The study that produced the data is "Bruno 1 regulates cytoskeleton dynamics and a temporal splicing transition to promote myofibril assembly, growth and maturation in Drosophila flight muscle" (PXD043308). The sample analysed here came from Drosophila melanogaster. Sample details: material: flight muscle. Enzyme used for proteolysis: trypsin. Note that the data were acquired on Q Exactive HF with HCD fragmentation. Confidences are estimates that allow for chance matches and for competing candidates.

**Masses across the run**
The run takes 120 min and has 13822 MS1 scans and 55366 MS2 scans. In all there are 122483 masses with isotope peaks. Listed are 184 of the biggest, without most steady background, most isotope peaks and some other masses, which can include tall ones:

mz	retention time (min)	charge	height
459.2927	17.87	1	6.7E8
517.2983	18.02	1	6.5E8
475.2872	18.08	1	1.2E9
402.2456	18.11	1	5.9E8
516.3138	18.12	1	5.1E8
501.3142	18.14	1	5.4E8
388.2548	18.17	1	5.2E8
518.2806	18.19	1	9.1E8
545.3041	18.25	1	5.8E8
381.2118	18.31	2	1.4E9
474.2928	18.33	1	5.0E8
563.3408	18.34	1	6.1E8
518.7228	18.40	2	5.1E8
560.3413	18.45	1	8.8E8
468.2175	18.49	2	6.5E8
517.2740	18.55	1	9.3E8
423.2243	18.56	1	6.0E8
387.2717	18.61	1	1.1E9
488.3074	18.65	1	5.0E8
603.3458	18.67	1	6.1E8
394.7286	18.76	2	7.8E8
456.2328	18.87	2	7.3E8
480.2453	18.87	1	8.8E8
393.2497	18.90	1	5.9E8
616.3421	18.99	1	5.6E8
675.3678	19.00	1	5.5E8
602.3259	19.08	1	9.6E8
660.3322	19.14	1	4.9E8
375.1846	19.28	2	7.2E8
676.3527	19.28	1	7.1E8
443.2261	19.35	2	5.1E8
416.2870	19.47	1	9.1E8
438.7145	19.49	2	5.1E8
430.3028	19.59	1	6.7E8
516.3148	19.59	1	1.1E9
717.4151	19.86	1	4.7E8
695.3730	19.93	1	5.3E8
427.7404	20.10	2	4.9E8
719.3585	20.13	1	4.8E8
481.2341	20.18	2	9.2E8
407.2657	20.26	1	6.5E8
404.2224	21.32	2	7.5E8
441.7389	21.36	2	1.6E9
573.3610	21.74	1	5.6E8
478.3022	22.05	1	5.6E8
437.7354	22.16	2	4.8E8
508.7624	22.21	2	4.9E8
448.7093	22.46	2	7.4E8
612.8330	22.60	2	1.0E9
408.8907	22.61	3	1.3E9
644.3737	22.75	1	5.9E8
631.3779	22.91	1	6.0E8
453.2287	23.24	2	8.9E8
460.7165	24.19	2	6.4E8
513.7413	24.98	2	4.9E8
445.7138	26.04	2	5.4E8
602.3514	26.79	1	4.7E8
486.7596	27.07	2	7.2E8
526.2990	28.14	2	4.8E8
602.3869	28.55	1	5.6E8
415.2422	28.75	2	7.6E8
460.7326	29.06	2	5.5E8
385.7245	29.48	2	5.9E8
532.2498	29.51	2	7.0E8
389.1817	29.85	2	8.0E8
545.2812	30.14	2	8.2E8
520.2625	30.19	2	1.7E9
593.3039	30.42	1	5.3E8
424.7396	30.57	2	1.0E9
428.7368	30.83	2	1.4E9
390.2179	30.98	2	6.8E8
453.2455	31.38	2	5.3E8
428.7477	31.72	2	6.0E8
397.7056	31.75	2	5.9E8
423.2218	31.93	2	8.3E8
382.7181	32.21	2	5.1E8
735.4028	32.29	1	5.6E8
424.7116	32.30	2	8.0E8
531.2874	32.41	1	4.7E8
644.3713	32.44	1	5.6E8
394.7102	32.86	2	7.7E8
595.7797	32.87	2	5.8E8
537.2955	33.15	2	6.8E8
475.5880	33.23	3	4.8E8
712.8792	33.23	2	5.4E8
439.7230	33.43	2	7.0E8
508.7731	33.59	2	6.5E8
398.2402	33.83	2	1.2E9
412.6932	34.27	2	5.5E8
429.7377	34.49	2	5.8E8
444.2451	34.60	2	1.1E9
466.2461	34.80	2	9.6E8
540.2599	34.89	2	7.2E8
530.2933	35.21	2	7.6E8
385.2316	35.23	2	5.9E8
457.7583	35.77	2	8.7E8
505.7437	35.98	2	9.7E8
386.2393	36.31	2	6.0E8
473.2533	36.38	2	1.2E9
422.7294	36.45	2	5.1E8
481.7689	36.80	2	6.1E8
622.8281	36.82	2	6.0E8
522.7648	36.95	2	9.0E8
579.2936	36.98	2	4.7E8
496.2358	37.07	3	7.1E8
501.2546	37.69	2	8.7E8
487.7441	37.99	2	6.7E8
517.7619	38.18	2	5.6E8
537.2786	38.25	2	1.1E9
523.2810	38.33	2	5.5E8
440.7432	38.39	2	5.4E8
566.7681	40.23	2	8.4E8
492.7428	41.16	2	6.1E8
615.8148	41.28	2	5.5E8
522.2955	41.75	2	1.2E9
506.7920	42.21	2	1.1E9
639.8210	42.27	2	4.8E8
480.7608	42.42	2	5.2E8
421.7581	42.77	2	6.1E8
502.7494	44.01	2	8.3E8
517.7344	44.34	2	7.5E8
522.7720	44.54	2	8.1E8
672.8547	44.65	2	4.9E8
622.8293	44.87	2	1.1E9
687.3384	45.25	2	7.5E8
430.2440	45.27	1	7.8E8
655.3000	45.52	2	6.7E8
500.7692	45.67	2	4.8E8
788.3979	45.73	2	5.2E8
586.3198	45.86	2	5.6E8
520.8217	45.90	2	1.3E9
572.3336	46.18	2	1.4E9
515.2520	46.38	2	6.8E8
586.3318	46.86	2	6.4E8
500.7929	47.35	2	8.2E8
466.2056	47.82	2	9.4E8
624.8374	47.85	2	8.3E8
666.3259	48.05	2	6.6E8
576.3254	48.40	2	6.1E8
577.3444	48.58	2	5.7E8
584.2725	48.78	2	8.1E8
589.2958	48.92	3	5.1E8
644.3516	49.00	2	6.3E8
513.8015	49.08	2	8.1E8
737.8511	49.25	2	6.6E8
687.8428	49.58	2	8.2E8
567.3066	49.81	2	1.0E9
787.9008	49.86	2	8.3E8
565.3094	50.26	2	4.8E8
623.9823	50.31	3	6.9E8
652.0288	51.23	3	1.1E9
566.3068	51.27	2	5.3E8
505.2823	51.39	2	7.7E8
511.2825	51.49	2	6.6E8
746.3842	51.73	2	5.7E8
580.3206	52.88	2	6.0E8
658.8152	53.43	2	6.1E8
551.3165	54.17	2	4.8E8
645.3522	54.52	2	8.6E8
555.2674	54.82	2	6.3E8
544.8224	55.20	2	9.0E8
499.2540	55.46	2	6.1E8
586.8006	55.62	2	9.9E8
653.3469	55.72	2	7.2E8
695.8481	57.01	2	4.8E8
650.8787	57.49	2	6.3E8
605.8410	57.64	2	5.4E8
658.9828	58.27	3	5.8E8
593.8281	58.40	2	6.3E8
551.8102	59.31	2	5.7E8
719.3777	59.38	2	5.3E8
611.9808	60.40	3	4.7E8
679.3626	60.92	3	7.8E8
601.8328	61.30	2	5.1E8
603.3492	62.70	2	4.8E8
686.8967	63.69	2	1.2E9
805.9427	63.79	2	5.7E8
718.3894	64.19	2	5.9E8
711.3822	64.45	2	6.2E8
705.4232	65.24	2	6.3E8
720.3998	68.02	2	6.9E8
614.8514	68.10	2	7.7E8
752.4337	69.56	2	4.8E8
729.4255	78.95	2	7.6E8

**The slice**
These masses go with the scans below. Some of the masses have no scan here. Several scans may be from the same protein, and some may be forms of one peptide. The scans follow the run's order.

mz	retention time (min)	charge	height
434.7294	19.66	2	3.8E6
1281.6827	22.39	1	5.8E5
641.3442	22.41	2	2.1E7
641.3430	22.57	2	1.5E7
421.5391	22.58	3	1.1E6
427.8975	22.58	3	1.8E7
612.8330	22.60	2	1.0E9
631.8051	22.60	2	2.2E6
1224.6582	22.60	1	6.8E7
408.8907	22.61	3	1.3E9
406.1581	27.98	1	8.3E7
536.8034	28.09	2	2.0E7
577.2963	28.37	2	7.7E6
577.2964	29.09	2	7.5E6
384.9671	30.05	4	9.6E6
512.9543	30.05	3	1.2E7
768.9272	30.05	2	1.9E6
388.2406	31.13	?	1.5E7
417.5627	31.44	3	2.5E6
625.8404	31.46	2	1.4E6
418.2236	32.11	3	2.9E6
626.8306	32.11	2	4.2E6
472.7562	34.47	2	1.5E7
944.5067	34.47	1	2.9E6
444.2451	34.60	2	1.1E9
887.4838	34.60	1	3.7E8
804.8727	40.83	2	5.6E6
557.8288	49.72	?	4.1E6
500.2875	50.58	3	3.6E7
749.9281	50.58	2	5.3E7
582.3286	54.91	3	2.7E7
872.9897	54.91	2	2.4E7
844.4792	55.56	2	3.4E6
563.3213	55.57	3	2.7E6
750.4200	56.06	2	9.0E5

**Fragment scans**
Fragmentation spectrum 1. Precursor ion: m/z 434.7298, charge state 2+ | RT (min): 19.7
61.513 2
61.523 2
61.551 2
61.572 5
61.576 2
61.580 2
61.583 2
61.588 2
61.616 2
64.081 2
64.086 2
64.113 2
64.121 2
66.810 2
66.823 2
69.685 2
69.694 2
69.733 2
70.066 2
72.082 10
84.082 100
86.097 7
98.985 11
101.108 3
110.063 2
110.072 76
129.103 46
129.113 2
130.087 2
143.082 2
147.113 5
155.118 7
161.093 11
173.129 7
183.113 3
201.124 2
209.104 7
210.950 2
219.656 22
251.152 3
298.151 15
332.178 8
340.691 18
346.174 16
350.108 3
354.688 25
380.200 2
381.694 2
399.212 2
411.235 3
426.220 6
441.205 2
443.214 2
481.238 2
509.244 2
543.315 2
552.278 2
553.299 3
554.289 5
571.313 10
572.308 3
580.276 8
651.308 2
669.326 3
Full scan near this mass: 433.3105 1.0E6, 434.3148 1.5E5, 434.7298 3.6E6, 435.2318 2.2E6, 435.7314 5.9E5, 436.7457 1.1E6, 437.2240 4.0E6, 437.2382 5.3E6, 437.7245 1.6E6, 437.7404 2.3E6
Call: KAEELHAA
Assignment confidence: 95%
From: Myosin heavy chain, muscle (Mhc, P05661)
Peak identities: immonium K-NH3 84.082, immonium L/I 86.097, a1 101.108, immonium H 110.072, y2-H2O 143.082, y2 161.093, b2-NH3 183.113, y3 298.151, b6-NH3++ 346.174, b6++ 354.688, b7-NH3++ 381.694, y4 411.235, precursor-NH3++ 426.220, b4-NH3 441.205, int. AEEL 443.214, a5 543.315, b5-H2O 553.299, b5-NH3 554.289, b5 571.313, y6-H2O 651.308, y6 669.326

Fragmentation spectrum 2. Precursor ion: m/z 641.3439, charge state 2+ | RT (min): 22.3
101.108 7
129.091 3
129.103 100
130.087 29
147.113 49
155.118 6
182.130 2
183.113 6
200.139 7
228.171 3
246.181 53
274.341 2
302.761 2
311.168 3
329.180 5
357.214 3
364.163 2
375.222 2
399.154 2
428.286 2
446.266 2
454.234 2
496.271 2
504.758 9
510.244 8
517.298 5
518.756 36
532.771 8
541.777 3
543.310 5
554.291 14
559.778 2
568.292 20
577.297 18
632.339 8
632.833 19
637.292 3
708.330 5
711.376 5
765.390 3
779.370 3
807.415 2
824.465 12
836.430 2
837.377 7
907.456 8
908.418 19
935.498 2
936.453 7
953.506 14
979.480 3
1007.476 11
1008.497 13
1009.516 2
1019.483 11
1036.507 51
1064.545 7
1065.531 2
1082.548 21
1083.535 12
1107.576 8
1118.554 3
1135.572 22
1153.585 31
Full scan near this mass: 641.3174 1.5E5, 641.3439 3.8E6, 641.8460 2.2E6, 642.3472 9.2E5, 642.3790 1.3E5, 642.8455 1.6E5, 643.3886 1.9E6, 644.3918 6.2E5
Compared with scan 1, this peptide measures about 413.23 Da heavier. Shifted by that mass: scan 1's y3 to 711.376 (y6 here), y4 to 824.465 (y7 here), y6 to 1082.548 (y9 here).
Call: KAEELH(+57.02)AAEVK
Assignment confidence: 90%
From: Myosin heavy chain, muscle (Mhc, P05661)
Peak identities: a1 101.108, y1-H2O 129.103, y1-NH3 130.087, y1 147.113, b2-H2O 182.130, b2-NH3 183.113, b2 200.139, y2-H2O 228.171, y2 246.181, b3-H2O 311.168, b3 329.180, y3-H2O 357.214, y3 375.222, y4 446.266, b8++ 454.234, b9-NH3++ 510.244, y5 517.298, b9++ 518.756, y9-H2O++ 532.771, y9++ 541.777, b10-NH3++ 559.778, b10++ 568.292, y10++ 577.297, precursor-H2O++ 632.339, precursor-NH3++ 632.833, y6 711.376, b6 765.390, y7 824.465, b7 836.430, b8 907.456, y8-H2O 935.498, y8 953.506, b9-NH3 1019.483, b9 1036.507, y9-H2O 1064.545, y9-NH3 1065.531, y9 1082.548, a10 1107.576, b10-NH3 1118.554, b10 1135.572, y10 1153.585

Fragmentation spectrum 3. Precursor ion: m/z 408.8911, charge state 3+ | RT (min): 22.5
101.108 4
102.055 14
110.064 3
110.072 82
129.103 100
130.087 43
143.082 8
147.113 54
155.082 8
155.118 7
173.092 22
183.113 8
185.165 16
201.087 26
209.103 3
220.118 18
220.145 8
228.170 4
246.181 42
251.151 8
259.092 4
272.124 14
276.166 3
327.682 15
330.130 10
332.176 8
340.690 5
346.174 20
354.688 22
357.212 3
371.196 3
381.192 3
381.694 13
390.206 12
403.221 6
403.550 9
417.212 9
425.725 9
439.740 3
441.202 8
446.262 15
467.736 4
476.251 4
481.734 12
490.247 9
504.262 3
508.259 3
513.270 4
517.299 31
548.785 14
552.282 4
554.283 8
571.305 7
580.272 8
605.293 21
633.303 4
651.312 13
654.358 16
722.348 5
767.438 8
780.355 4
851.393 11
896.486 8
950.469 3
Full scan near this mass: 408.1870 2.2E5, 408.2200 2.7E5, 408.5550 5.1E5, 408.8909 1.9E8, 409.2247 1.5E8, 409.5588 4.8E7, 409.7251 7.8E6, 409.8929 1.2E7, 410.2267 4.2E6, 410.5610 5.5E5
Compared with scan 2, the neutral mass is about 57.02 Da lighter. Shared peaks include that scan's y1, y2, y4 and y5. Moved by the same mass, divided by the ion's charge: scan 2's b8++ to 425.725, b9++ to 490.247, y6 to 654.358, y7 to 767.438, y8 to 896.486.
Call: KAEELHAAEVK
Assignment confidence: 99%
From: Myosin heavy chain, muscle (Mhc, P05661)
Peak identities: a1 101.108, immonium E 102.055, immonium H 110.072, y1-H2O 129.103, y1-NH3 130.087, int. AA 143.082, y1 147.113, int. AE-CO 173.092, b2-NH3 183.113, int. AE 201.087, int. HA 209.103, y2-H2O 228.170, y2 246.181, int. LH 251.151, int. EE 259.092, int. AAE 272.124, y6++ 327.682, int. AEE 330.130, b6-NH3++ 346.174, b6++ 354.688, y3-H2O 357.212, b7-NH3++ 381.694, b7++ 390.206, precursor-NH3+++ 403.221, b8-NH3++ 417.212, b8++ 425.725, y8-H2O++ 439.740, b4-NH3 441.202, y4 446.262, b9-NH3++ 481.734, b9++ 490.247, y9-H2O++ 504.262, y9++ 513.270, y5 517.299, y10++ 548.785, b5-NH3 554.283, b5 571.305, y6 654.358, y7 767.438, y8 896.486

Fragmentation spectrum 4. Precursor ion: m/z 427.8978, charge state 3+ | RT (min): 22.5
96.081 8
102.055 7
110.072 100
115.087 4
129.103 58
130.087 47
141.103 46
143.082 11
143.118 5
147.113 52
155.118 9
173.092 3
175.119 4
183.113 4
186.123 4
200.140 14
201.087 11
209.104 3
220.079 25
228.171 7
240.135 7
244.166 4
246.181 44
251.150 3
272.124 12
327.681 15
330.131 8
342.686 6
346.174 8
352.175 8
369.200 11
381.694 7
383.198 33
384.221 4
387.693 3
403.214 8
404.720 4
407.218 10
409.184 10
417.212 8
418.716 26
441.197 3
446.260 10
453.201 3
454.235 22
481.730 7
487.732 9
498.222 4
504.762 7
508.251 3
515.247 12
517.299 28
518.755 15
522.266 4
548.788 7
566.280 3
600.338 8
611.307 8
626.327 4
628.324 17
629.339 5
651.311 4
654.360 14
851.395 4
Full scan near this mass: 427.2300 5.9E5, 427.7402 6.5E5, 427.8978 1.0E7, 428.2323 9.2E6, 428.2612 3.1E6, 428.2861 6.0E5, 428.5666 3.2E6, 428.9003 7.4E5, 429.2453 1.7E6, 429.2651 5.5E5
Same neutral mass as scan 2, at another charge and at about the same time. A modification may sit on another residue here, which would move the fragments between the two sites. Recurring here: scan 2's b8++, b9++, y1, y2, y4 and y5.
Call: K(+57.02)AEELHAAEVK
Assignment confidence: 55%
Next best: (+57.02)-KAEELHAAEVK (prob. 15%); KAEE(+57.02)LHAAEVK (prob. 10%); KAE(+57.02)ELHAAEVK (prob. 10%)
The doubt is over which residue is modified.
From: Myosin heavy chain, muscle (Mhc, P05661)
Peak identities, taking the likeliest candidate: immonium E 102.055, immonium H 110.072, int. AA-CO 115.087, y1-H2O 129.103, y1-NH3 130.087, int. AA 143.082, y1 147.113, int. AE-CO 173.092, int. AE 201.087, int. HA 209.104, y2-H2O 228.171, b2-NH3 240.135, y2 246.181, int. LH 251.150, int. AAE 272.124, y6++ 327.681, int. AEE 330.131, b6++ 383.198, y7++ 384.221, int. HAAE 409.184, b7++ 418.716, y4 446.260, b8++ 454.235, b4-NH3 498.222, b4 515.247, y5 517.299, b9++ 518.755, y10++ 548.788, a5 600.338, b5-NH3 611.307, b5 628.324, y6 654.360

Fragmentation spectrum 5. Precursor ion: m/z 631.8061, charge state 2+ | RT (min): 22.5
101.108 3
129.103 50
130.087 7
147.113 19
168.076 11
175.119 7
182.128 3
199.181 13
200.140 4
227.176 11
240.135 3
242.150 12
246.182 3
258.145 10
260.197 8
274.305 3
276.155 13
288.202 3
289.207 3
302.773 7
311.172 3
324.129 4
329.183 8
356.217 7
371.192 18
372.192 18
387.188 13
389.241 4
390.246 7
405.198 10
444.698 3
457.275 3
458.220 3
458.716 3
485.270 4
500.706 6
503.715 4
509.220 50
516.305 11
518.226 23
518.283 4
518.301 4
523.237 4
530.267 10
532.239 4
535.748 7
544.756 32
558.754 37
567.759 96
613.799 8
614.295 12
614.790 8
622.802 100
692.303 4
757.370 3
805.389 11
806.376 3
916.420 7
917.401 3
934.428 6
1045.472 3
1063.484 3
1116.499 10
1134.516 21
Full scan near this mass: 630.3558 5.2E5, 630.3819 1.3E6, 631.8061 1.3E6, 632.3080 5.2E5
Compared with scan 2, the neutral mass is about 19.08 Da lighter. The peaks in common include scan 2's b2, b3, y1 and y2. Shifted by that mass, divided by the ion's charge: scan 2's b9++ to 509.220, b10 to 1116.499, b10++ to 558.754, y6 to 692.303, y7 to 805.389.
Call: KAEELHAAEVK plus a calcium ion in place of two protons (+37.947 Da), site not determined
Assignment confidence: 90%
From: Myosin heavy chain, muscle (Mhc, P05661)
Peak identities: a1 101.108, y1-H2O 129.103, y1-NH3 130.087, y1 147.113, b2-H2O 182.128, b2 200.140, y2 246.182, b3-H2O 311.172, b3 329.183, b4 458.220, y8-H2O++ 458.716, b9-NH3++ 500.706, b9++ 509.220, y9-H2O++ 523.237, y9++ 532.239, b10++ 558.754, y10++ 567.759, precursor-H2O++ 622.802, y6 692.303, y7 805.389, y8-H2O 916.420, y8-NH3 917.401, y8 934.428, y9-H2O 1045.472, y9 1063.484, b10 1116.499, y10 1134.516

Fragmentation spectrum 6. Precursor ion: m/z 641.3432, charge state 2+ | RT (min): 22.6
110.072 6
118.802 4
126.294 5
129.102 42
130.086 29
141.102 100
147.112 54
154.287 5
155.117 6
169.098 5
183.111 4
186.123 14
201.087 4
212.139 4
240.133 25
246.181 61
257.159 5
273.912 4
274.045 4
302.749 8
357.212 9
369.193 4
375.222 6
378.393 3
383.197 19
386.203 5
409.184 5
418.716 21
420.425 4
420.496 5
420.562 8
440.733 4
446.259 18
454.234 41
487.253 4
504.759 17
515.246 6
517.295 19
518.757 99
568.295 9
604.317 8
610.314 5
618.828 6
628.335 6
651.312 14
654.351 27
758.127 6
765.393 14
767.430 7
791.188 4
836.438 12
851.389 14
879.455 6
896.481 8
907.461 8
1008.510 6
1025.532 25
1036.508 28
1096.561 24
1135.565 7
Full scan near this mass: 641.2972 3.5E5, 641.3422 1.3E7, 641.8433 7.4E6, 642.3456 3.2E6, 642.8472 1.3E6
Same precursor as scan 2 and at about the same time. A modification may sit on another residue here, which would move the fragments between the two sites. Recurring here: scan 2's b9++, b10, b10++, y1, y2, y3, y4 and y5.
Call: K(+57.02)AEELHAAEVK
Assignment confidence: 65%
Next best: (+57.02)-KAEELHAAEVK (prob. 25%)
The doubt is over which residue is modified.
From: Myosin heavy chain, muscle (Mhc, P05661)
Peak identities, taking the likeliest candidate: immonium H 110.072, y1-H2O 129.102, y1-NH3 130.086, y1 147.112, int. AE 201.087, b2-NH3 240.133, y2 246.181, b2 257.159, y3-H2O 357.212, y3 375.222, b6++ 383.197, b3 386.203, int. HAAE 409.184, b7++ 418.716, y4 446.259, b8++ 454.234, a4 487.253, y9-NH3++ 504.759, b4 515.246, y5 517.295, b9++ 518.757, b10++ 568.295, b5-H2O 610.314, b5 628.335, y6 654.351, b6 765.393, y7 767.430, y8-NH3 879.455, y8 896.481, b8 907.461, y9-NH3 1008.510, y9 1025.532, b9 1036.508, y10 1096.561, b10 1135.565

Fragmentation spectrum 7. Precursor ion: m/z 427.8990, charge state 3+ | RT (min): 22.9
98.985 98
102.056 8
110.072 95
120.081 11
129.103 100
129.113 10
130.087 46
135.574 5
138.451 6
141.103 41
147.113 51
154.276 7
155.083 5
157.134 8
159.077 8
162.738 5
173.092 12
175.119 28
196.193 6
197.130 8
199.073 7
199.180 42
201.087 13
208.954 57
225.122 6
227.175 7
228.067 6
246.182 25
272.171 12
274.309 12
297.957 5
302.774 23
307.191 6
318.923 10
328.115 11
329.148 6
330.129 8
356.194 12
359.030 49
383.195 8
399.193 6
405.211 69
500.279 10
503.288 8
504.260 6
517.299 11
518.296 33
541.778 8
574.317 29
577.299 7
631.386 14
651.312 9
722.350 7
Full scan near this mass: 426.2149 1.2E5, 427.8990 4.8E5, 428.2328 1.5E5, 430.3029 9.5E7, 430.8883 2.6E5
Call: KAEELHAAE(+57.02)VK
Assignment confidence: 45%
Next best: KAEELH(+57.02)AAEVK (prob. 25%)
The doubt is over which residue is modified.
From: Myosin heavy chain, muscle (Mhc, P05661), if the peptide is right
Peak identities, taking the likeliest candidate: immonium E 102.056, immonium H 110.072, y1-H2O 129.103, y1-NH3 130.087, y1 147.113, y2 246.182, int. AAE(+57.02) 329.148, int. AEE 330.129, y6++ 356.194, y4 503.288, y9++ 541.778, y5 574.317, y10++ 577.299

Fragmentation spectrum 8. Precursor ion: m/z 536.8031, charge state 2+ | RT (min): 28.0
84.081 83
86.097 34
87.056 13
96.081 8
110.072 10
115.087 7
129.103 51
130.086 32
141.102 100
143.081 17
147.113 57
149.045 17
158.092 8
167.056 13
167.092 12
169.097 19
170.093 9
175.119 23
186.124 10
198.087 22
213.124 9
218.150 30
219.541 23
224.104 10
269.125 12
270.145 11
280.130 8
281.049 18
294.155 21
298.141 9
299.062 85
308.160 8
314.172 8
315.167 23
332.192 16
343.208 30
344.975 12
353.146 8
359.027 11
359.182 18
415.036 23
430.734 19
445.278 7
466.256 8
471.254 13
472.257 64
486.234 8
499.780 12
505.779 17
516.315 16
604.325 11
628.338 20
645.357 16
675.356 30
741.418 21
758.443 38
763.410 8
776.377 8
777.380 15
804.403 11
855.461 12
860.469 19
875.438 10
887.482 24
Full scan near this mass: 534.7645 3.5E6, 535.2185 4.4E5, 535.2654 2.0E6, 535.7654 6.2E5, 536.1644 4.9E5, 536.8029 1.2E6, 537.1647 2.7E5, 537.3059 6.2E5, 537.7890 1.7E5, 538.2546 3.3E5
Call: K(+57.02)ELEALNAK
Assignment confidence: 80%
Next best: (+57.02)-KELEALNAK (prob. 10%)
The doubt is over which residue is modified.
From: Myosin heavy chain, muscle (Mhc, P05661)
Peak identities, taking the likeliest candidate: immonium K-NH3 84.081, immonium L/I 86.097, immonium N 87.056, y1-H2O 129.103, y1-NH3 130.086, y1 147.113, y2 218.150, b4-H2O++ 270.145, b2-NH3 298.141, int. LEA 314.172, b2 315.167, y3 332.192, y4 445.278, y5 516.315, b5 628.338, y6 645.357, b6 741.418, y7 758.443, b7 855.461, y8 887.482

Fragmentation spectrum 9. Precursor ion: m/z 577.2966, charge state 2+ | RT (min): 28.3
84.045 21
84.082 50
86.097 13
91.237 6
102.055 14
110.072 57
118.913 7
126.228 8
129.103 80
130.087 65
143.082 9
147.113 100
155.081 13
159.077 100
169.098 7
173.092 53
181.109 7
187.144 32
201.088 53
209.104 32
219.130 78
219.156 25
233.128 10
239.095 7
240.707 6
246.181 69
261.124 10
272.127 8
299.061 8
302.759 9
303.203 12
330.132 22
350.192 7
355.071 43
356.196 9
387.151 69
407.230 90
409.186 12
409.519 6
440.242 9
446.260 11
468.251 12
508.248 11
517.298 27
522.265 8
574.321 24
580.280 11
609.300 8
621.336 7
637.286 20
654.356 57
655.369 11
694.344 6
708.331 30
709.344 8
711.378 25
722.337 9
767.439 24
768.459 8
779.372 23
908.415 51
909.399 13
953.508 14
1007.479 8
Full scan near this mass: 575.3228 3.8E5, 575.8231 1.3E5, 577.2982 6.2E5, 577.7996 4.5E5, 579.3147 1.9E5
Relative to scan 3, the neutral mass is about 71.07 Da lighter. Shared peaks include scan 3's y1, y2, y4, y5, y6 and y7.
Call: AEE(+57.02)LHAAEVK
Assignment confidence: 70%
From: Myosin heavy chain, muscle (Mhc, P05661), if the peptide is right
Peak identities: immonium E-H2O 84.045, immonium K-NH3 84.082, immonium L/I 86.097, immonium E 102.055, immonium H 110.072, y1-H2O 129.103, y1-NH3 130.087, int. AA 143.082, y1 147.113, a2 173.092, int. HA-CO 181.109, b2 201.088, int. HA 209.104, y2 246.181, int. AAE 272.127, b3 387.151, int. HAAE 409.186, y4 446.260, y8-H2O++ 468.251, int. E(+57.02)LHA 508.248, y5 517.298, a5 609.300, b5 637.286, y6 654.356, b6 708.331, y7 767.439, b7 779.372, b8 908.415, y8 953.508, b9 1007.479

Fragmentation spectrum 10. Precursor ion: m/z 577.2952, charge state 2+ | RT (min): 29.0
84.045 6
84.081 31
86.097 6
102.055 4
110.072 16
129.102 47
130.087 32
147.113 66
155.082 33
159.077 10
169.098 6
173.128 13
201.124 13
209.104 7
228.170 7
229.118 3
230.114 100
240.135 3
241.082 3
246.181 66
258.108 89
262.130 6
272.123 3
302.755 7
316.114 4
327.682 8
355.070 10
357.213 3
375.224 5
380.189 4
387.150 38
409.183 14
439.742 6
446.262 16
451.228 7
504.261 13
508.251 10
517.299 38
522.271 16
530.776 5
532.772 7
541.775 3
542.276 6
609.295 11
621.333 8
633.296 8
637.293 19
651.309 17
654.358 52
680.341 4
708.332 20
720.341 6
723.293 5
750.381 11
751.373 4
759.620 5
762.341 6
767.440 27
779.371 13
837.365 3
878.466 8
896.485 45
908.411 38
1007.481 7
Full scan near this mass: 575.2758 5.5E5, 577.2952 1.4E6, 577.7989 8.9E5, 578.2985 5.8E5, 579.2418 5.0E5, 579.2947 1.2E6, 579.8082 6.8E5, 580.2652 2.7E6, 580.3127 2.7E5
Compared with scan 3, the neutral mass is about 71.08 Da lighter. Shared peaks include scan 3's y1, y2, y4, y5, y6, y6++, y7 and y8.
Call: AE(+57.02)ELHAAEVK
Assignment confidence: 60%
Next best: (+57.02)-AEELHAAEVK (prob. 15%)
The doubt is over which residue is modified.
From: Myosin heavy chain, muscle (Mhc, P05661), if the peptide is right
Peak identities, taking the likeliest candidate: immonium E-H2O 84.045, immonium K-NH3 84.081, immonium L/I 86.097, immonium E 102.055, immonium H 110.072, y1-H2O 129.102, y1-NH3 130.087, y1 147.113, int. EV-CO 201.124, int. HA 209.104, y2-H2O 228.170, int. EV 229.118, a2 230.114, y2 246.181, b2 258.108, int. AAE 272.123, int. E(+57.02)E 316.114, y6++ 327.682, y3-H2O 357.213, y3 375.224, b3 387.150, int. HAAE 409.183, y8-H2O++ 439.742, y4 446.262, int. ELHA 451.228, y5 517.299, y9-H2O++ 532.772, y9++ 541.775, a5 609.295, b5 637.293, y6 654.358, a6 680.341, b6 708.332, a7 751.373, y7 767.440, b7 779.371, y8-H2O 878.466, y8 896.485, b8 908.411, b9 1007.481

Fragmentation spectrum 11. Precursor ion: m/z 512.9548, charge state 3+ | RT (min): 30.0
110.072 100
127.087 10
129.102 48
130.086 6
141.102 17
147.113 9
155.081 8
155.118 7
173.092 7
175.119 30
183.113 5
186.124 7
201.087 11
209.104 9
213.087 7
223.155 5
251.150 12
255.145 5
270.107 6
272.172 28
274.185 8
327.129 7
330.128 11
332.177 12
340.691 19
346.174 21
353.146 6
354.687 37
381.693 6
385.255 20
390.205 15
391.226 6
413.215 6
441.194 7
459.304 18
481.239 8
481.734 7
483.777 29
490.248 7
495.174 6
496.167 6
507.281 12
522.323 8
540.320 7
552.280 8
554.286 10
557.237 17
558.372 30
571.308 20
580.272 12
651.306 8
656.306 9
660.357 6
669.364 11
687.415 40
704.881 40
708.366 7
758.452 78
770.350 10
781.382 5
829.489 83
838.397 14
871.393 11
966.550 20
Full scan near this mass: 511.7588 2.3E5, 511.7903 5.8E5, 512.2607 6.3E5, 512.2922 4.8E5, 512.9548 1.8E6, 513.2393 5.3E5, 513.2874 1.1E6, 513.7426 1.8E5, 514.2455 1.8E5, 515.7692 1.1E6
Against scan 2, the neutral mass is about 255.17 Da heavier. Shifted by that mass, divided by the ion's charge: scan 2's y6 to 966.550 (y8 here), y9++ to 669.364 (y11++ here), y10++ to 704.881 (y12++ here).
Call: KAEELHAAEVK(+57.02)VR
Assignment confidence: 90%
From: Myosin heavy chain, muscle (Mhc, P05661)
Peak identities: immonium H 110.072, int. AE-CO 173.092, y1 175.119, b2-NH3 183.113, int. AE 201.087, int. HA 209.104, int. LH-CO 223.155, int. LH 251.150, y2 274.185, int. AEE 330.128, b6-NH3++ 346.174, b6++ 354.687, b7-NH3++ 381.693, b7++ 390.205, b4-NH3 441.194, y3 459.304, b9-H2O++ 481.239, b9-NH3++ 481.734, y8++ 483.777, b9++ 490.248, precursor-NH3+++ 507.281, y9++ 540.320, b5-NH3 554.286, y4 558.372, b5 571.308, y11-H2O++ 660.357, y11++ 669.364, y5 687.415, y12++ 704.881, b6 708.366, y6 758.452, y7 829.489, y8 966.550

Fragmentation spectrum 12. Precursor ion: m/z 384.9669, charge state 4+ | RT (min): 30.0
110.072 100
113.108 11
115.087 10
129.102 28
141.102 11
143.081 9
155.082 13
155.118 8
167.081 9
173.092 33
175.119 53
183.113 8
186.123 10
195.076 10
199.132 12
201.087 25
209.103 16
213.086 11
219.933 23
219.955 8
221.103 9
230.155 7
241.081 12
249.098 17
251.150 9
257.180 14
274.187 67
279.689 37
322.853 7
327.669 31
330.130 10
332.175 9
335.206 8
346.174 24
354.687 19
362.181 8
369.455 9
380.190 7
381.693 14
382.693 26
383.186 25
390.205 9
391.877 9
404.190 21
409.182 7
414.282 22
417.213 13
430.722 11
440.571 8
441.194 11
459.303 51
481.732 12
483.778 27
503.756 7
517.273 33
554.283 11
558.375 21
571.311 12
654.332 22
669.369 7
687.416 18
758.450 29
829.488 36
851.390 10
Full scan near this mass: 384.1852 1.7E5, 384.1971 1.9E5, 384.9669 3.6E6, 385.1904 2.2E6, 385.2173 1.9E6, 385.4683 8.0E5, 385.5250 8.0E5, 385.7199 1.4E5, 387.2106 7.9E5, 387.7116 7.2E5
Same neutral mass as scan 11, at another charge and at about the same time. Recurring here: scan 11's y1, y2, y3, y4, y5, y6, y7 and y8++.
Call: KAEELHAAEVK(+57.02)VR
Assignment confidence: 90%
From: Myosin heavy chain, muscle (Mhc, P05661)
Peak identities: immonium H 110.072, int. AA-CO 115.087, int. AA 143.081, int. AE-CO 173.092, y1 175.119, b2-NH3 183.113, int. AE 201.087, int. HA 209.103, b4-NH3++ 221.103, y3++ 230.155, int. LH 251.150, y2 274.187, y4++ 279.689, y8+++ 322.853, int. AEE 330.130, y5-H2O++ 335.206, b6-NH3++ 346.174, b6++ 354.687, int. ELH-H2O 362.181, int. ELH 380.190, b7-NH3++ 381.693, b7++ 390.205, int. HAAE 409.182, b8-NH3++ 417.213, b4-NH3 441.194, y3 459.303, b9-NH3++ 481.732, y8++ 483.778, b5-NH3 554.283, y4 558.375, b5 571.311, y5 687.416, y6 758.450, y7 829.488

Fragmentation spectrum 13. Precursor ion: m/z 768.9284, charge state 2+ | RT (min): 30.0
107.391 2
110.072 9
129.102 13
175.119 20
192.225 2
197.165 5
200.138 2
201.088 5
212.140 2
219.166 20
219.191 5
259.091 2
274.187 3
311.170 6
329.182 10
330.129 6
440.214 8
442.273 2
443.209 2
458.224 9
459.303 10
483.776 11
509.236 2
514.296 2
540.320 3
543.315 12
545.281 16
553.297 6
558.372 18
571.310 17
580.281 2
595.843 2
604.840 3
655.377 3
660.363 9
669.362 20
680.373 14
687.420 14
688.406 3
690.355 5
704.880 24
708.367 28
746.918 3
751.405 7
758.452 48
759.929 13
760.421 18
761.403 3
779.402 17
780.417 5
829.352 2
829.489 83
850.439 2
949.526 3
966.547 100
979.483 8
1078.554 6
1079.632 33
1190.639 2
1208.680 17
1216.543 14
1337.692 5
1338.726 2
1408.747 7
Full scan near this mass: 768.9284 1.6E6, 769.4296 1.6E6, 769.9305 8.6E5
The same neutral mass as scan 11, in a different charge state and at about the same time. Recurring here: that scan's y5, y6, y7, y8, y8++, y9++, y11++ and y12++.
Call: KAEELHAAEVK(+57.02)VR
Assignment confidence: 90%
From: Myosin heavy chain, muscle (Mhc, P05661)
Peak identities: immonium H 110.072, y1 175.119, b2 200.138, int. AE 201.088, int. EE 259.091, y2 274.187, b3-H2O 311.170, b3 329.182, int. AEE 330.129, b4-H2O 440.214, y3-NH3 442.273, b4 458.224, y3 459.303, y8++ 483.776, int. EELH 509.236, y9++ 540.320, a5 543.315, b5-H2O 553.297, y4 558.372, b5 571.310, y10++ 604.840, y11-H2O++ 660.363, y11++ 669.362, a6 680.373, y5 687.420, b6-H2O 690.355, y12++ 704.880, b6 708.367, a7 751.405, y6 758.452, precursor-H2O++ 759.929, precursor-NH3++ 760.421, b7 779.402, y7 829.489, b8 850.439, y8-NH3 949.526, y8 966.547, b9 979.483, b10 1078.554, y9 1079.632, y10 1208.680, y12 1408.747

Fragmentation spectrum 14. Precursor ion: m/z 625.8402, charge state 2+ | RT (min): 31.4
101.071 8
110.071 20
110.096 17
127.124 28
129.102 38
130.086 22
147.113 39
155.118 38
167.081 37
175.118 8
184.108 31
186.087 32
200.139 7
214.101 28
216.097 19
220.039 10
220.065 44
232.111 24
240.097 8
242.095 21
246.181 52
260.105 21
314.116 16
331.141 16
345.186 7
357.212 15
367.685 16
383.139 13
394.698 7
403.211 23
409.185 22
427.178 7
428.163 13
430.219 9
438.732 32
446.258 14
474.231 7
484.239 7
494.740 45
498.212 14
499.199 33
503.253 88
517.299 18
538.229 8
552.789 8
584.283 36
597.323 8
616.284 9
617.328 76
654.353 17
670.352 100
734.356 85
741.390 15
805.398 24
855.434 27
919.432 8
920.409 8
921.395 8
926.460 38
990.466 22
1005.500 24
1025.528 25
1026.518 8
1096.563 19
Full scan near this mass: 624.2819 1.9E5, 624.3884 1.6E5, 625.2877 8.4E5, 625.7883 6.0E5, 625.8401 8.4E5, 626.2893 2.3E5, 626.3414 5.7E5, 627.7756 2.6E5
Compared with scan 3, the neutral mass is about 26.01 Da heavier. Shared peaks include scan 3's y1, y2, y4, y5 and y6. Shifted by that mass, divided by the ion's charge: that scan's b5 to 597.323, b7++ to 403.211, b8++ to 438.732, b9++ to 503.253.
Call: (+26.02)-KAEELHAAEVK
Assignment confidence: 90%
From: Myosin heavy chain, muscle (Mhc, P05661)
Peak identities: immonium H 110.071, a1 127.124, y1-H2O 129.102, y1-NH3 130.086, y1 147.113, b1 155.118, y2 246.181, y3-H2O 357.212, b7-NH3++ 394.698, b7++ 403.211, int. HAAE 409.185, b8-NH3++ 430.219, b8++ 438.732, y4 446.258, b4 484.239, b9-NH3++ 494.740, b9++ 503.253, y5 517.299, b10++ 552.789, b5 597.323, precursor-NH3++ 617.328, y6 654.353, b9 1005.500, y9 1025.528, y10 1096.563

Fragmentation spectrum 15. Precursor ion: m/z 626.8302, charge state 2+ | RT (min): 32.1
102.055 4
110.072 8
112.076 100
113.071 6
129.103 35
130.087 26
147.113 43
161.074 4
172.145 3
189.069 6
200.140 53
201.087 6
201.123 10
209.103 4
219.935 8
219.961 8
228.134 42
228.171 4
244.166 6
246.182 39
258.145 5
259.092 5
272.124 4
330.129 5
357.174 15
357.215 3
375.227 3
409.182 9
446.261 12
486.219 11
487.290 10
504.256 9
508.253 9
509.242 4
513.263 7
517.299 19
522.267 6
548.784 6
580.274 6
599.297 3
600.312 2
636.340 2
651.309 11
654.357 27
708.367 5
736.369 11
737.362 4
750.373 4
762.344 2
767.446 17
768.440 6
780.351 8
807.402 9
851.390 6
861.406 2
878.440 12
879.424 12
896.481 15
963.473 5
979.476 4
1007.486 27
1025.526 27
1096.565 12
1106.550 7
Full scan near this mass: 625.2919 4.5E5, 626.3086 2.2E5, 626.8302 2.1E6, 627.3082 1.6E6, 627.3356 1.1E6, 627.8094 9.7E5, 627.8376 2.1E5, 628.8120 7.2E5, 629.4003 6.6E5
Compared with scan 3, the neutral mass is about 27.99 Da heavier. Recurring here: that scan's y2, y4, y5, y6, y7, y8, y9++ and y10++. Shifted by that mass: that scan's b5 to 599.297.
Call: K(+27.99)AEELHAAEVK
Assignment confidence: 90%
From: Myosin heavy chain, muscle (Mhc, P05661)
Peak identities: immonium E 102.055, immonium H 110.072, a1 129.103, y1-NH3 130.087, y1 147.113, a2 200.140, int. AE 201.087, int. HA 209.103, b2 228.134, y2-H2O 228.171, y2 246.182, int. EE 259.092, int. AAE 272.124, int. AEE 330.129, b3 357.174, y3-H2O 357.215, y3 375.227, int. HAAE 409.182, y4 446.261, b4 486.219, y9-H2O++ 504.256, y9++ 513.263, y5 517.299, y10++ 548.784, b5 599.297, y6-H2O 636.340, y6 654.357, a6 708.367, b6 736.369, y7 767.446, b7 807.402, b8-NH3 861.406, b8 878.440, y8 896.481, b9 1007.486, y9 1025.526, y10 1096.565, b10 1106.550

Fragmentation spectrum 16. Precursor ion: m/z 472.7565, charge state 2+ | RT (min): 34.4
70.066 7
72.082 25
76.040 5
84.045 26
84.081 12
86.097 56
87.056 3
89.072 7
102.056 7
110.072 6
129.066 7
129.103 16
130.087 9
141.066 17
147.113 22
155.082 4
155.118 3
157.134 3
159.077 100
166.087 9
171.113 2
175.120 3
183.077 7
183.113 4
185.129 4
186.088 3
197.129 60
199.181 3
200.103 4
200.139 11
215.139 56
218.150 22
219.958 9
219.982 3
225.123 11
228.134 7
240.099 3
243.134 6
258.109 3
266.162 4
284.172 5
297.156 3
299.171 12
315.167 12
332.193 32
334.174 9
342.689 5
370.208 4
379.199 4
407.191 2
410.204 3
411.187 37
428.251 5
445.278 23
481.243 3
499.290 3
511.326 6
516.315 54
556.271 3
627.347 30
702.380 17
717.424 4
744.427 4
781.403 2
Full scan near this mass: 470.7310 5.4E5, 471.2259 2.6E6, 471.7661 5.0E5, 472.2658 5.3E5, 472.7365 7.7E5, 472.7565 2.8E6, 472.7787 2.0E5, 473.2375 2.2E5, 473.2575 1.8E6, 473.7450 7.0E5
Call: ELE(+57.02)ALNAK
Assignment confidence: 90%
From: Myosin heavy chain, muscle (Mhc, P05661)
Peak identities: immonium E-H2O 84.045, immonium K-NH3 84.081, immonium L/I 86.097, immonium N 87.056, a1 102.056, y1-H2O 129.103, y1-NH3 130.087, y1 147.113, int. AL-CO 157.134, int. AL 185.129, int. NA 186.088, y2-H2O 200.139, a2 215.139, y2 218.150, b2-H2O 225.123, int. LN 228.134, int. E(+57.02)A-H2O 240.099, b2 243.134, int. E(+57.02)A 258.109, int. ALN 299.171, y3-NH3 315.167, y3 332.193, y6-H2O++ 342.689, int. ALNA 370.208, b3-H2O 411.187, y4-NH3 428.251, y4 445.278, y5-NH3 499.290, y5 516.315, y6 702.380

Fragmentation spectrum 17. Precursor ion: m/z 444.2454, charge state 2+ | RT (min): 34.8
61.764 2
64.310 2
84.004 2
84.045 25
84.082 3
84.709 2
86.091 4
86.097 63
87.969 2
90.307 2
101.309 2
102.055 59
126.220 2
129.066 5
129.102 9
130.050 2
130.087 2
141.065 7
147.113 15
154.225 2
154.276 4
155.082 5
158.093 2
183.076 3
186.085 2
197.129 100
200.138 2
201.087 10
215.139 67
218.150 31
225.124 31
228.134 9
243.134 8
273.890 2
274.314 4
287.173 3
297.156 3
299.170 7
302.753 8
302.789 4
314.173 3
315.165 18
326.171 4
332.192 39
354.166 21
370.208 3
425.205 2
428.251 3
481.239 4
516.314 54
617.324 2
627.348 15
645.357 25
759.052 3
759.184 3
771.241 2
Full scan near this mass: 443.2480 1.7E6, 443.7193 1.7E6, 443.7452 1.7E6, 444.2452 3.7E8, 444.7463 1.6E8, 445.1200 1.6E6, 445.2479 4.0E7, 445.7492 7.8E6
Relative to scan 16, the neutral mass is about 57.02 Da lighter. Recurring here: that scan's b2, y1, y2, y3 and y5. Shifted by that mass: that scan's y6 to 645.357.
Call: ELEALNAK
Assignment confidence: 99%
From: Myosin heavy chain, muscle (Mhc, P05661)
Peak identities: immonium E-H2O 84.045, immonium K-NH3 84.082, immonium L/I 86.097, a1 102.055, y1-H2O 129.102, y1-NH3 130.087, y1 147.113, int. NA-CO 158.093, int. EA-H2O 183.076, int. NA 186.085, y2-H2O 200.138, int. EA 201.087, a2 215.139, y2 218.150, b2-H2O 225.124, int. LN 228.134, b2 243.134, int. ALN 299.170, y6-H2O++ 314.173, y3-NH3 315.165, y3 332.192, b3-H2O 354.166, int. ALNA 370.208, b4-H2O 425.205, y4-NH3 428.251, y5 516.314, y6-H2O 627.348, y6 645.357

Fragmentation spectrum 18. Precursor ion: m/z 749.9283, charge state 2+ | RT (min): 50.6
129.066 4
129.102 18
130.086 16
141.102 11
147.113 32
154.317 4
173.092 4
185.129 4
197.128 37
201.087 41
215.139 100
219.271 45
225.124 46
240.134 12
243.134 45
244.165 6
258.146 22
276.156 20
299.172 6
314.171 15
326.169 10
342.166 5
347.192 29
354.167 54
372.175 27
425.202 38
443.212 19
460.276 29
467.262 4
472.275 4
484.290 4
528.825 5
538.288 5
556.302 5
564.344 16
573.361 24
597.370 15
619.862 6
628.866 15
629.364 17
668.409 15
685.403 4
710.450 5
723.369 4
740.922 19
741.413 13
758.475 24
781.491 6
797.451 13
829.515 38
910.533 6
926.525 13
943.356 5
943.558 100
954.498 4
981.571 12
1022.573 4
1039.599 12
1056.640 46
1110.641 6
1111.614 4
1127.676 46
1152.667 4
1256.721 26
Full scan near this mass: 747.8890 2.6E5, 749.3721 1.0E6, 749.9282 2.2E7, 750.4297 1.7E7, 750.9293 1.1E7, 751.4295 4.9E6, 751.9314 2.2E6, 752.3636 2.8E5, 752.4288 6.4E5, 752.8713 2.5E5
Compared with scan 16, the neutral mass is about 554.34 Da heavier. The peaks in common include that scan's b2 and y1. Shifted by that mass: that scan's y6 to 1256.721 (y11 here).
Call: ELEALNAK(+57.02)LLAEK
Assignment confidence: 90%
From: Myosin heavy chain, muscle (Mhc, P05661)
Peak identities: y1-H2O 129.102, y1-NH3 130.086, y1 147.113, int. EA-CO 173.092, int. AL 185.129, int. EA 201.087, a2 215.139, b2-H2O 225.124, b2 243.134, y2-H2O 258.146, y2 276.156, int. ALN 299.172, int. LEA 314.171, y3 347.192, b3-H2O 354.167, b3 372.175, b4-H2O 425.202, b4 443.212, y4 460.276, y8++ 472.275, int. LNAK(+57.02) 484.290, y9++ 528.825, b5-H2O 538.288, b5 556.302, y10++ 564.344, y5 573.361, y11-H2O++ 619.862, y11++ 628.866, y11++ M+1 629.364, y12++ 685.403, b7-H2O 723.369, precursor-H2O++ 740.922, precursor-NH3++ 741.413, y6 758.475, y7 829.515, y8-NH3 926.525, y8 943.558, y9 1056.640, y10-NH3 1110.641, y10 1127.676, b10 1152.667, y11 1256.721

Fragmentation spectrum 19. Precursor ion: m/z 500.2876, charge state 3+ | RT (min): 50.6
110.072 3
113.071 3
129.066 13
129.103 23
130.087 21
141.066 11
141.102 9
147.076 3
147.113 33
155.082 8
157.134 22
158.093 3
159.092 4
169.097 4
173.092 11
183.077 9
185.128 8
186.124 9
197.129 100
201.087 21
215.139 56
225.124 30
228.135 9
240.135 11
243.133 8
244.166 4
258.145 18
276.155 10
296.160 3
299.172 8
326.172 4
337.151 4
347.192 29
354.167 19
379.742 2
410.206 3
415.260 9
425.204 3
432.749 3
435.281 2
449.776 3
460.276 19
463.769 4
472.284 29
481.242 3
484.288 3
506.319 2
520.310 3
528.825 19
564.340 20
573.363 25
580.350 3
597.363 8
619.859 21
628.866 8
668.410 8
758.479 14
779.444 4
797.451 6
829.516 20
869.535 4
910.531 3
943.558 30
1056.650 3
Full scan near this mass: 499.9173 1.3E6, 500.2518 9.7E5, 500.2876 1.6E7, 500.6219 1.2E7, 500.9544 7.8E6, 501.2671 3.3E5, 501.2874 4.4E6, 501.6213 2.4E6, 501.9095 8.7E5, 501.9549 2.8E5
Same neutral mass as scan 18, in a different charge state and at about the same time. The peaks in common include that scan's y6, y7, y8, y8++, y9, y9++, y10++ and y11++.
Call: ELEALNAK(+57.02)LLAEK
Assignment confidence: 90%
From: Myosin heavy chain, muscle (Mhc, P05661)
Peak identities: y1-H2O 129.103, y1-NH3 130.087, y1 147.113, int. AL-CO 157.134, int. EA-CO 173.092, int. EA-H2O 183.077, int. AL 185.128, int. EA 201.087, a2 215.139, b2-H2O 225.124, int. LN 228.135, b2 243.133, y2-H2O 258.145, y2 276.155, int. ALN 299.172, y3 347.192, b3-H2O 354.167, y6++ 379.742, y7++ 415.260, b4-H2O 425.204, y4 460.276, y8-NH3++ 463.769, y8++ 472.284, int. LNAK(+57.02) 484.288, y9-NH3++ 520.310, y9++ 528.825, y10++ 564.340, y5 573.363, y11-H2O++ 619.859, y11++ 628.866, y6 758.479, y7 829.516, y8 943.558, y9 1056.650

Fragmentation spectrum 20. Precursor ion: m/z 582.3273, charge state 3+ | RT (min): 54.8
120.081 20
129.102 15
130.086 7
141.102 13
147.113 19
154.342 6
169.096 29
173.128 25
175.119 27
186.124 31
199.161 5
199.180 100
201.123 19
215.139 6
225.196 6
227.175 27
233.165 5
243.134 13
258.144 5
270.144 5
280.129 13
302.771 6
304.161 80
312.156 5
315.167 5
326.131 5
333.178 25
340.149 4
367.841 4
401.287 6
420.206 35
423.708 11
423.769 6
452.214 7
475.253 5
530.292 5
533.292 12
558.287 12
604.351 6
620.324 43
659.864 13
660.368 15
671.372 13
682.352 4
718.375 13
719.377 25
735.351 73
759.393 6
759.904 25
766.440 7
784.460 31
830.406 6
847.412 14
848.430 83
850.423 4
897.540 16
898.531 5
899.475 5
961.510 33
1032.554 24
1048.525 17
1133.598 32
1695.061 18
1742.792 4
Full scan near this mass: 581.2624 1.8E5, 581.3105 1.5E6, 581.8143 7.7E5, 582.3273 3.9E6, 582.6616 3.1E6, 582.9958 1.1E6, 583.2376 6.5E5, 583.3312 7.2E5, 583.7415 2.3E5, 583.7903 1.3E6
Call: LLAEK(+57.02)TALLDSLSGEK
Assignment confidence: 90%
From: Myosin heavy chain, muscle (Mhc, P05661)
Peak identities: y1-H2O 129.102, y1-NH3 130.086, y1 147.113, int. SL-CO 173.128, a2 199.180, int. SL 201.123, b2 227.175, y2-H2O 258.144, y3-H2O 315.167, y3 333.178, y4 420.206, y5 533.292, y6 620.324, y12++ 659.864, y12++ M+1 660.368, y7 735.351, y14++ 759.904, b7-H2O 766.440, b7 784.460, y8 848.430, b8 897.540, y9 961.510, y10 1032.554, y11 1133.598

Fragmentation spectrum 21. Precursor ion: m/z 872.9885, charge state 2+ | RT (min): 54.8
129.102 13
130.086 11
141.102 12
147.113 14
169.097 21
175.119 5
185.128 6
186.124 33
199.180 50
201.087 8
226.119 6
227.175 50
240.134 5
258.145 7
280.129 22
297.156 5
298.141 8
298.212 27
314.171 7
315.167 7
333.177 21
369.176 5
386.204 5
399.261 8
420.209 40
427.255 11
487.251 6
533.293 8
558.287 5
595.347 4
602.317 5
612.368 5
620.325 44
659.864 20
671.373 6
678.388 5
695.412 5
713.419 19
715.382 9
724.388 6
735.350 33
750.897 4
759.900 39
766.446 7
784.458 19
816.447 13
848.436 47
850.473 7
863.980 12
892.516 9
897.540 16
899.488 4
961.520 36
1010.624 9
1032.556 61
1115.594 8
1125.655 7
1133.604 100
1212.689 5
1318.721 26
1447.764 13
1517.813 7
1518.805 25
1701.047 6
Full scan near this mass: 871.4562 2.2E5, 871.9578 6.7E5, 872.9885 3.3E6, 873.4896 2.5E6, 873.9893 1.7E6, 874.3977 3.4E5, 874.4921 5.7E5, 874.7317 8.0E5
Same neutral mass as scan 20, at another charge and at about the same time. Recurring here: scan 20's y6, y7, y8, y9, y10, y11, y12++ and y14++.
Call: LLAEK(+57.02)TALLDSLSGEK
Assignment confidence: 90%
From: Myosin heavy chain, muscle (Mhc, P05661)
Peak identities: y1-H2O 129.102, y1-NH3 130.086, y1 147.113, int. LA 185.128, a2 199.180, int. AE 201.087, b2 227.175, y2-H2O 258.145, b3 298.212, int. LAE 314.171, y3-H2O 315.167, y3 333.177, int. AEK(+57.02) 386.204, a4 399.261, y4 420.209, b4 427.255, int. AEK(+57.02)T 487.251, y5 533.293, b5-NH3 595.347, y6-H2O 602.317, b5 612.368, y6 620.325, y12++ 659.864, b6-H2O 695.412, b6 713.419, y13-H2O++ 715.382, y13++ 724.388, y7 735.350, y14-H2O++ 750.897, y14++ 759.900, b7-H2O 766.446, b7 784.458, y15++ 816.447, y8 848.436, precursor-H2O++ 863.980, b8 897.540, y9 961.520, b9 1010.624, y10 1032.556, y11-H2O 1115.594, b10 1125.655, y11 1133.604, b11 1212.689, y12 1318.721, y13 1447.764, y14 1518.805

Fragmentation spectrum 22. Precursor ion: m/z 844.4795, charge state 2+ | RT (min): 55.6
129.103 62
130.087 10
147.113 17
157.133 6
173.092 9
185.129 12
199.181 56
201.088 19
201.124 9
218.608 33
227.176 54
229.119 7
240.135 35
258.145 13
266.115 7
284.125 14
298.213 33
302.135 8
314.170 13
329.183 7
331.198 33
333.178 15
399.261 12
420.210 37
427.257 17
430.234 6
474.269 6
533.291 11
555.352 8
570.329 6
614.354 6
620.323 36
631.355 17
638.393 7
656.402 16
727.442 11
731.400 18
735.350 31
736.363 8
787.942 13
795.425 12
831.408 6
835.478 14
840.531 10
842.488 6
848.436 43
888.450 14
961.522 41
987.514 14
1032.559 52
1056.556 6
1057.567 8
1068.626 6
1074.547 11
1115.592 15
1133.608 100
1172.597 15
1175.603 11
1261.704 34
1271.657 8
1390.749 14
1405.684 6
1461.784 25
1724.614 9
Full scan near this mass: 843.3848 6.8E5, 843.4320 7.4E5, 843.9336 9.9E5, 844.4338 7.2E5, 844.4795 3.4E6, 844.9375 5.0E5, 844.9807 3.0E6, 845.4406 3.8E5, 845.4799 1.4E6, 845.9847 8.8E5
Relative to scan 20, the neutral mass is about 57.02 Da lighter. Recurring here: scan 20's y4, y5, y6, y7, y8, y9, y10 and y11. Shifted by that mass, divided by the ion's charge: scan 20's b7 to 727.442, b8 to 840.531, y12++ to 631.355, y14++ to 731.400.
Call: LLAEKTALLDSLSGEK
Assignment confidence: 99%
From: Myosin heavy chain, muscle (Mhc, P05661)
Peak identities: y1-H2O 129.103, y1-NH3 130.087, y1 147.113, int. LA-CO 157.133, int. TA 173.092, int. LA 185.129, a2 199.181, int. AE 201.088, int. SL 201.124, b2 227.176, int. LD 229.119, y2-H2O 258.145, b3 298.213, int. LAE 314.170, int. AEK 329.183, y3 333.178, a4 399.261, y4 420.210, b4 427.257, int. AEKT 430.234, y5 533.291, b5 555.352, y6 620.323, y12++ 631.355, b6-H2O 638.393, b6 656.402, b7 727.442, y14++ 731.400, y7 735.350, y15++ 787.942, y8-NH3 831.408, precursor-H2O++ 835.478, b8 840.531, y8 848.436, y9 961.522, y10 1032.559, b10 1068.626, y11-H2O 1115.592, y11 1133.608, y12 1261.704, y13 1390.749, y14 1461.784

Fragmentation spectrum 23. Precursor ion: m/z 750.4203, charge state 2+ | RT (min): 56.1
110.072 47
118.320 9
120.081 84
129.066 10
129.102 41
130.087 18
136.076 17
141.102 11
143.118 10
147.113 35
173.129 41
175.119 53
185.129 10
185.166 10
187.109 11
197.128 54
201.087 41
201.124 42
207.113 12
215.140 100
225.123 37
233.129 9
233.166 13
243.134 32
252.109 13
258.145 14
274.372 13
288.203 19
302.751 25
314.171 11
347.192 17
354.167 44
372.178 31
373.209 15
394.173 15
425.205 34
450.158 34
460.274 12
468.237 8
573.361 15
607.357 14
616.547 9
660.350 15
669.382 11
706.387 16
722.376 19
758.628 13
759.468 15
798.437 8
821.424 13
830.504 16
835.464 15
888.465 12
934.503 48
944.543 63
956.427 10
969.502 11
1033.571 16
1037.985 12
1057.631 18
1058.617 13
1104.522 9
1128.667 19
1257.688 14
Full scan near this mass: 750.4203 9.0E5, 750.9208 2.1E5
Against scan 18, the neutral mass is about 0.98 Da heavier. Shared peaks include scan 18's b2, b3, y1, y3, y4 and y5. Moved by the same mass: that scan's y6 to 759.468, y7 to 830.504, y8 to 944.543, y9 to 1057.631, y10 to 1128.667.
Call: ELEALNAK(+58.01)LLAEK
Assignment confidence: 75%
From: Myosin heavy chain, muscle (Mhc, P05661), if the peptide is right
Peak identities: y1-H2O 129.102, y1-NH3 130.087, y1 147.113, a2 215.140, b2-H2O 225.123, b2 243.134, y2-H2O 258.145, int. LEA 314.171, y3 347.192, b3-H2O 354.167, b3 372.178, b4-H2O 425.205, y4 460.274, y5 573.361, y6 759.468, y7 830.504, y8 944.543, y9 1057.631, y10 1128.667, y11 1257.688

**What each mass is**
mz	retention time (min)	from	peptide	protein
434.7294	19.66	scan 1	KAEELHAA	Mhc
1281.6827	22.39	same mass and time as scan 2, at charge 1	KAEELH(+57.02)AAEVK	Mhc
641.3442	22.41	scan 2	KAEELH(+57.02)AAEVK	Mhc
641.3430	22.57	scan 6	K(+57.02)AEELHAAEVK (site uncertain)	Mhc
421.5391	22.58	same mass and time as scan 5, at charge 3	KAEELHAAEVK + a calcium ion in place of two protons (+37.947 Da) (site open)	Mhc
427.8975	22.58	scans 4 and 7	K(+57.02)AEELHAAEVK (site uncertain)	Mhc
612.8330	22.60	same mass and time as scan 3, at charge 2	KAEELHAAEVK	Mhc
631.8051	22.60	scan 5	KAEELHAAEVK with a calcium ion in place of two protons (+37.947 Da) (unlocalised)	Mhc
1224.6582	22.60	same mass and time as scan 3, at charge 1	KAEELHAAEVK	Mhc
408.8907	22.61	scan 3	KAEELHAAEVK	Mhc
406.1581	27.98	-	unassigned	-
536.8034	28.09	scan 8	K(+57.02)ELEALNAK (site uncertain)	Mhc
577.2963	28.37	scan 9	AEE(+57.02)LHAAEVK (uncertain)	Mhc, if the peptide is right
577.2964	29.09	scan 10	AE(+57.02)ELHAAEVK (uncertain)	Mhc, if the peptide is right
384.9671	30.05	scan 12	KAEELHAAEVK(+57.02)VR	Mhc
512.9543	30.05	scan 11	KAEELHAAEVK(+57.02)VR	Mhc
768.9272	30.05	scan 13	KAEELHAAEVK(+57.02)VR	Mhc
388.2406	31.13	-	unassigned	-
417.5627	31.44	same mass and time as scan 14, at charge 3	(+26.02)-KAEELHAAEVK	Mhc
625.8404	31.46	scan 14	(+26.02)-KAEELHAAEVK	Mhc
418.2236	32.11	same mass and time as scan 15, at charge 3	K(+27.99)AEELHAAEVK	Mhc
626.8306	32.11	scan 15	K(+27.99)AEELHAAEVK	Mhc
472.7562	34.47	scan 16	ELE(+57.02)ALNAK	Mhc
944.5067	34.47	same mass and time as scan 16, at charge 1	ELE(+57.02)ALNAK	Mhc
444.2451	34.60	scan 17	ELEALNAK	Mhc
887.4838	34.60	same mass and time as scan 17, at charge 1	ELEALNAK	Mhc
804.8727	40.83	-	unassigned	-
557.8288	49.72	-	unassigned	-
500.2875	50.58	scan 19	ELEALNAK(+57.02)LLAEK	Mhc
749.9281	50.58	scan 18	ELEALNAK(+57.02)LLAEK	Mhc
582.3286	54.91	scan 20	LLAEK(+57.02)TALLDSLSGEK	Mhc
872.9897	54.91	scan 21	LLAEK(+57.02)TALLDSLSGEK	Mhc
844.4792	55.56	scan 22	LLAEKTALLDSLSGEK	Mhc
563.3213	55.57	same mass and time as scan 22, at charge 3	LLAEKTALLDSLSGEK	Mhc
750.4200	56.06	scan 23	ELEALNAK(+58.01)LLAEK (uncertain)	Mhc, if the peptide is right

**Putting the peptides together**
- Scans 1, 2, 3, 4, 5, 6, 8, 11, 12, 13, 14, 15, 16, 17, 18, 19, 20, 21 and 22: 7 peptides of Myosin heavy chain, muscle (Mhc, P05661). These scans cover residues 857-894 of its 1962 residues. Scans 7, 9, 10 and 23 may belong here too.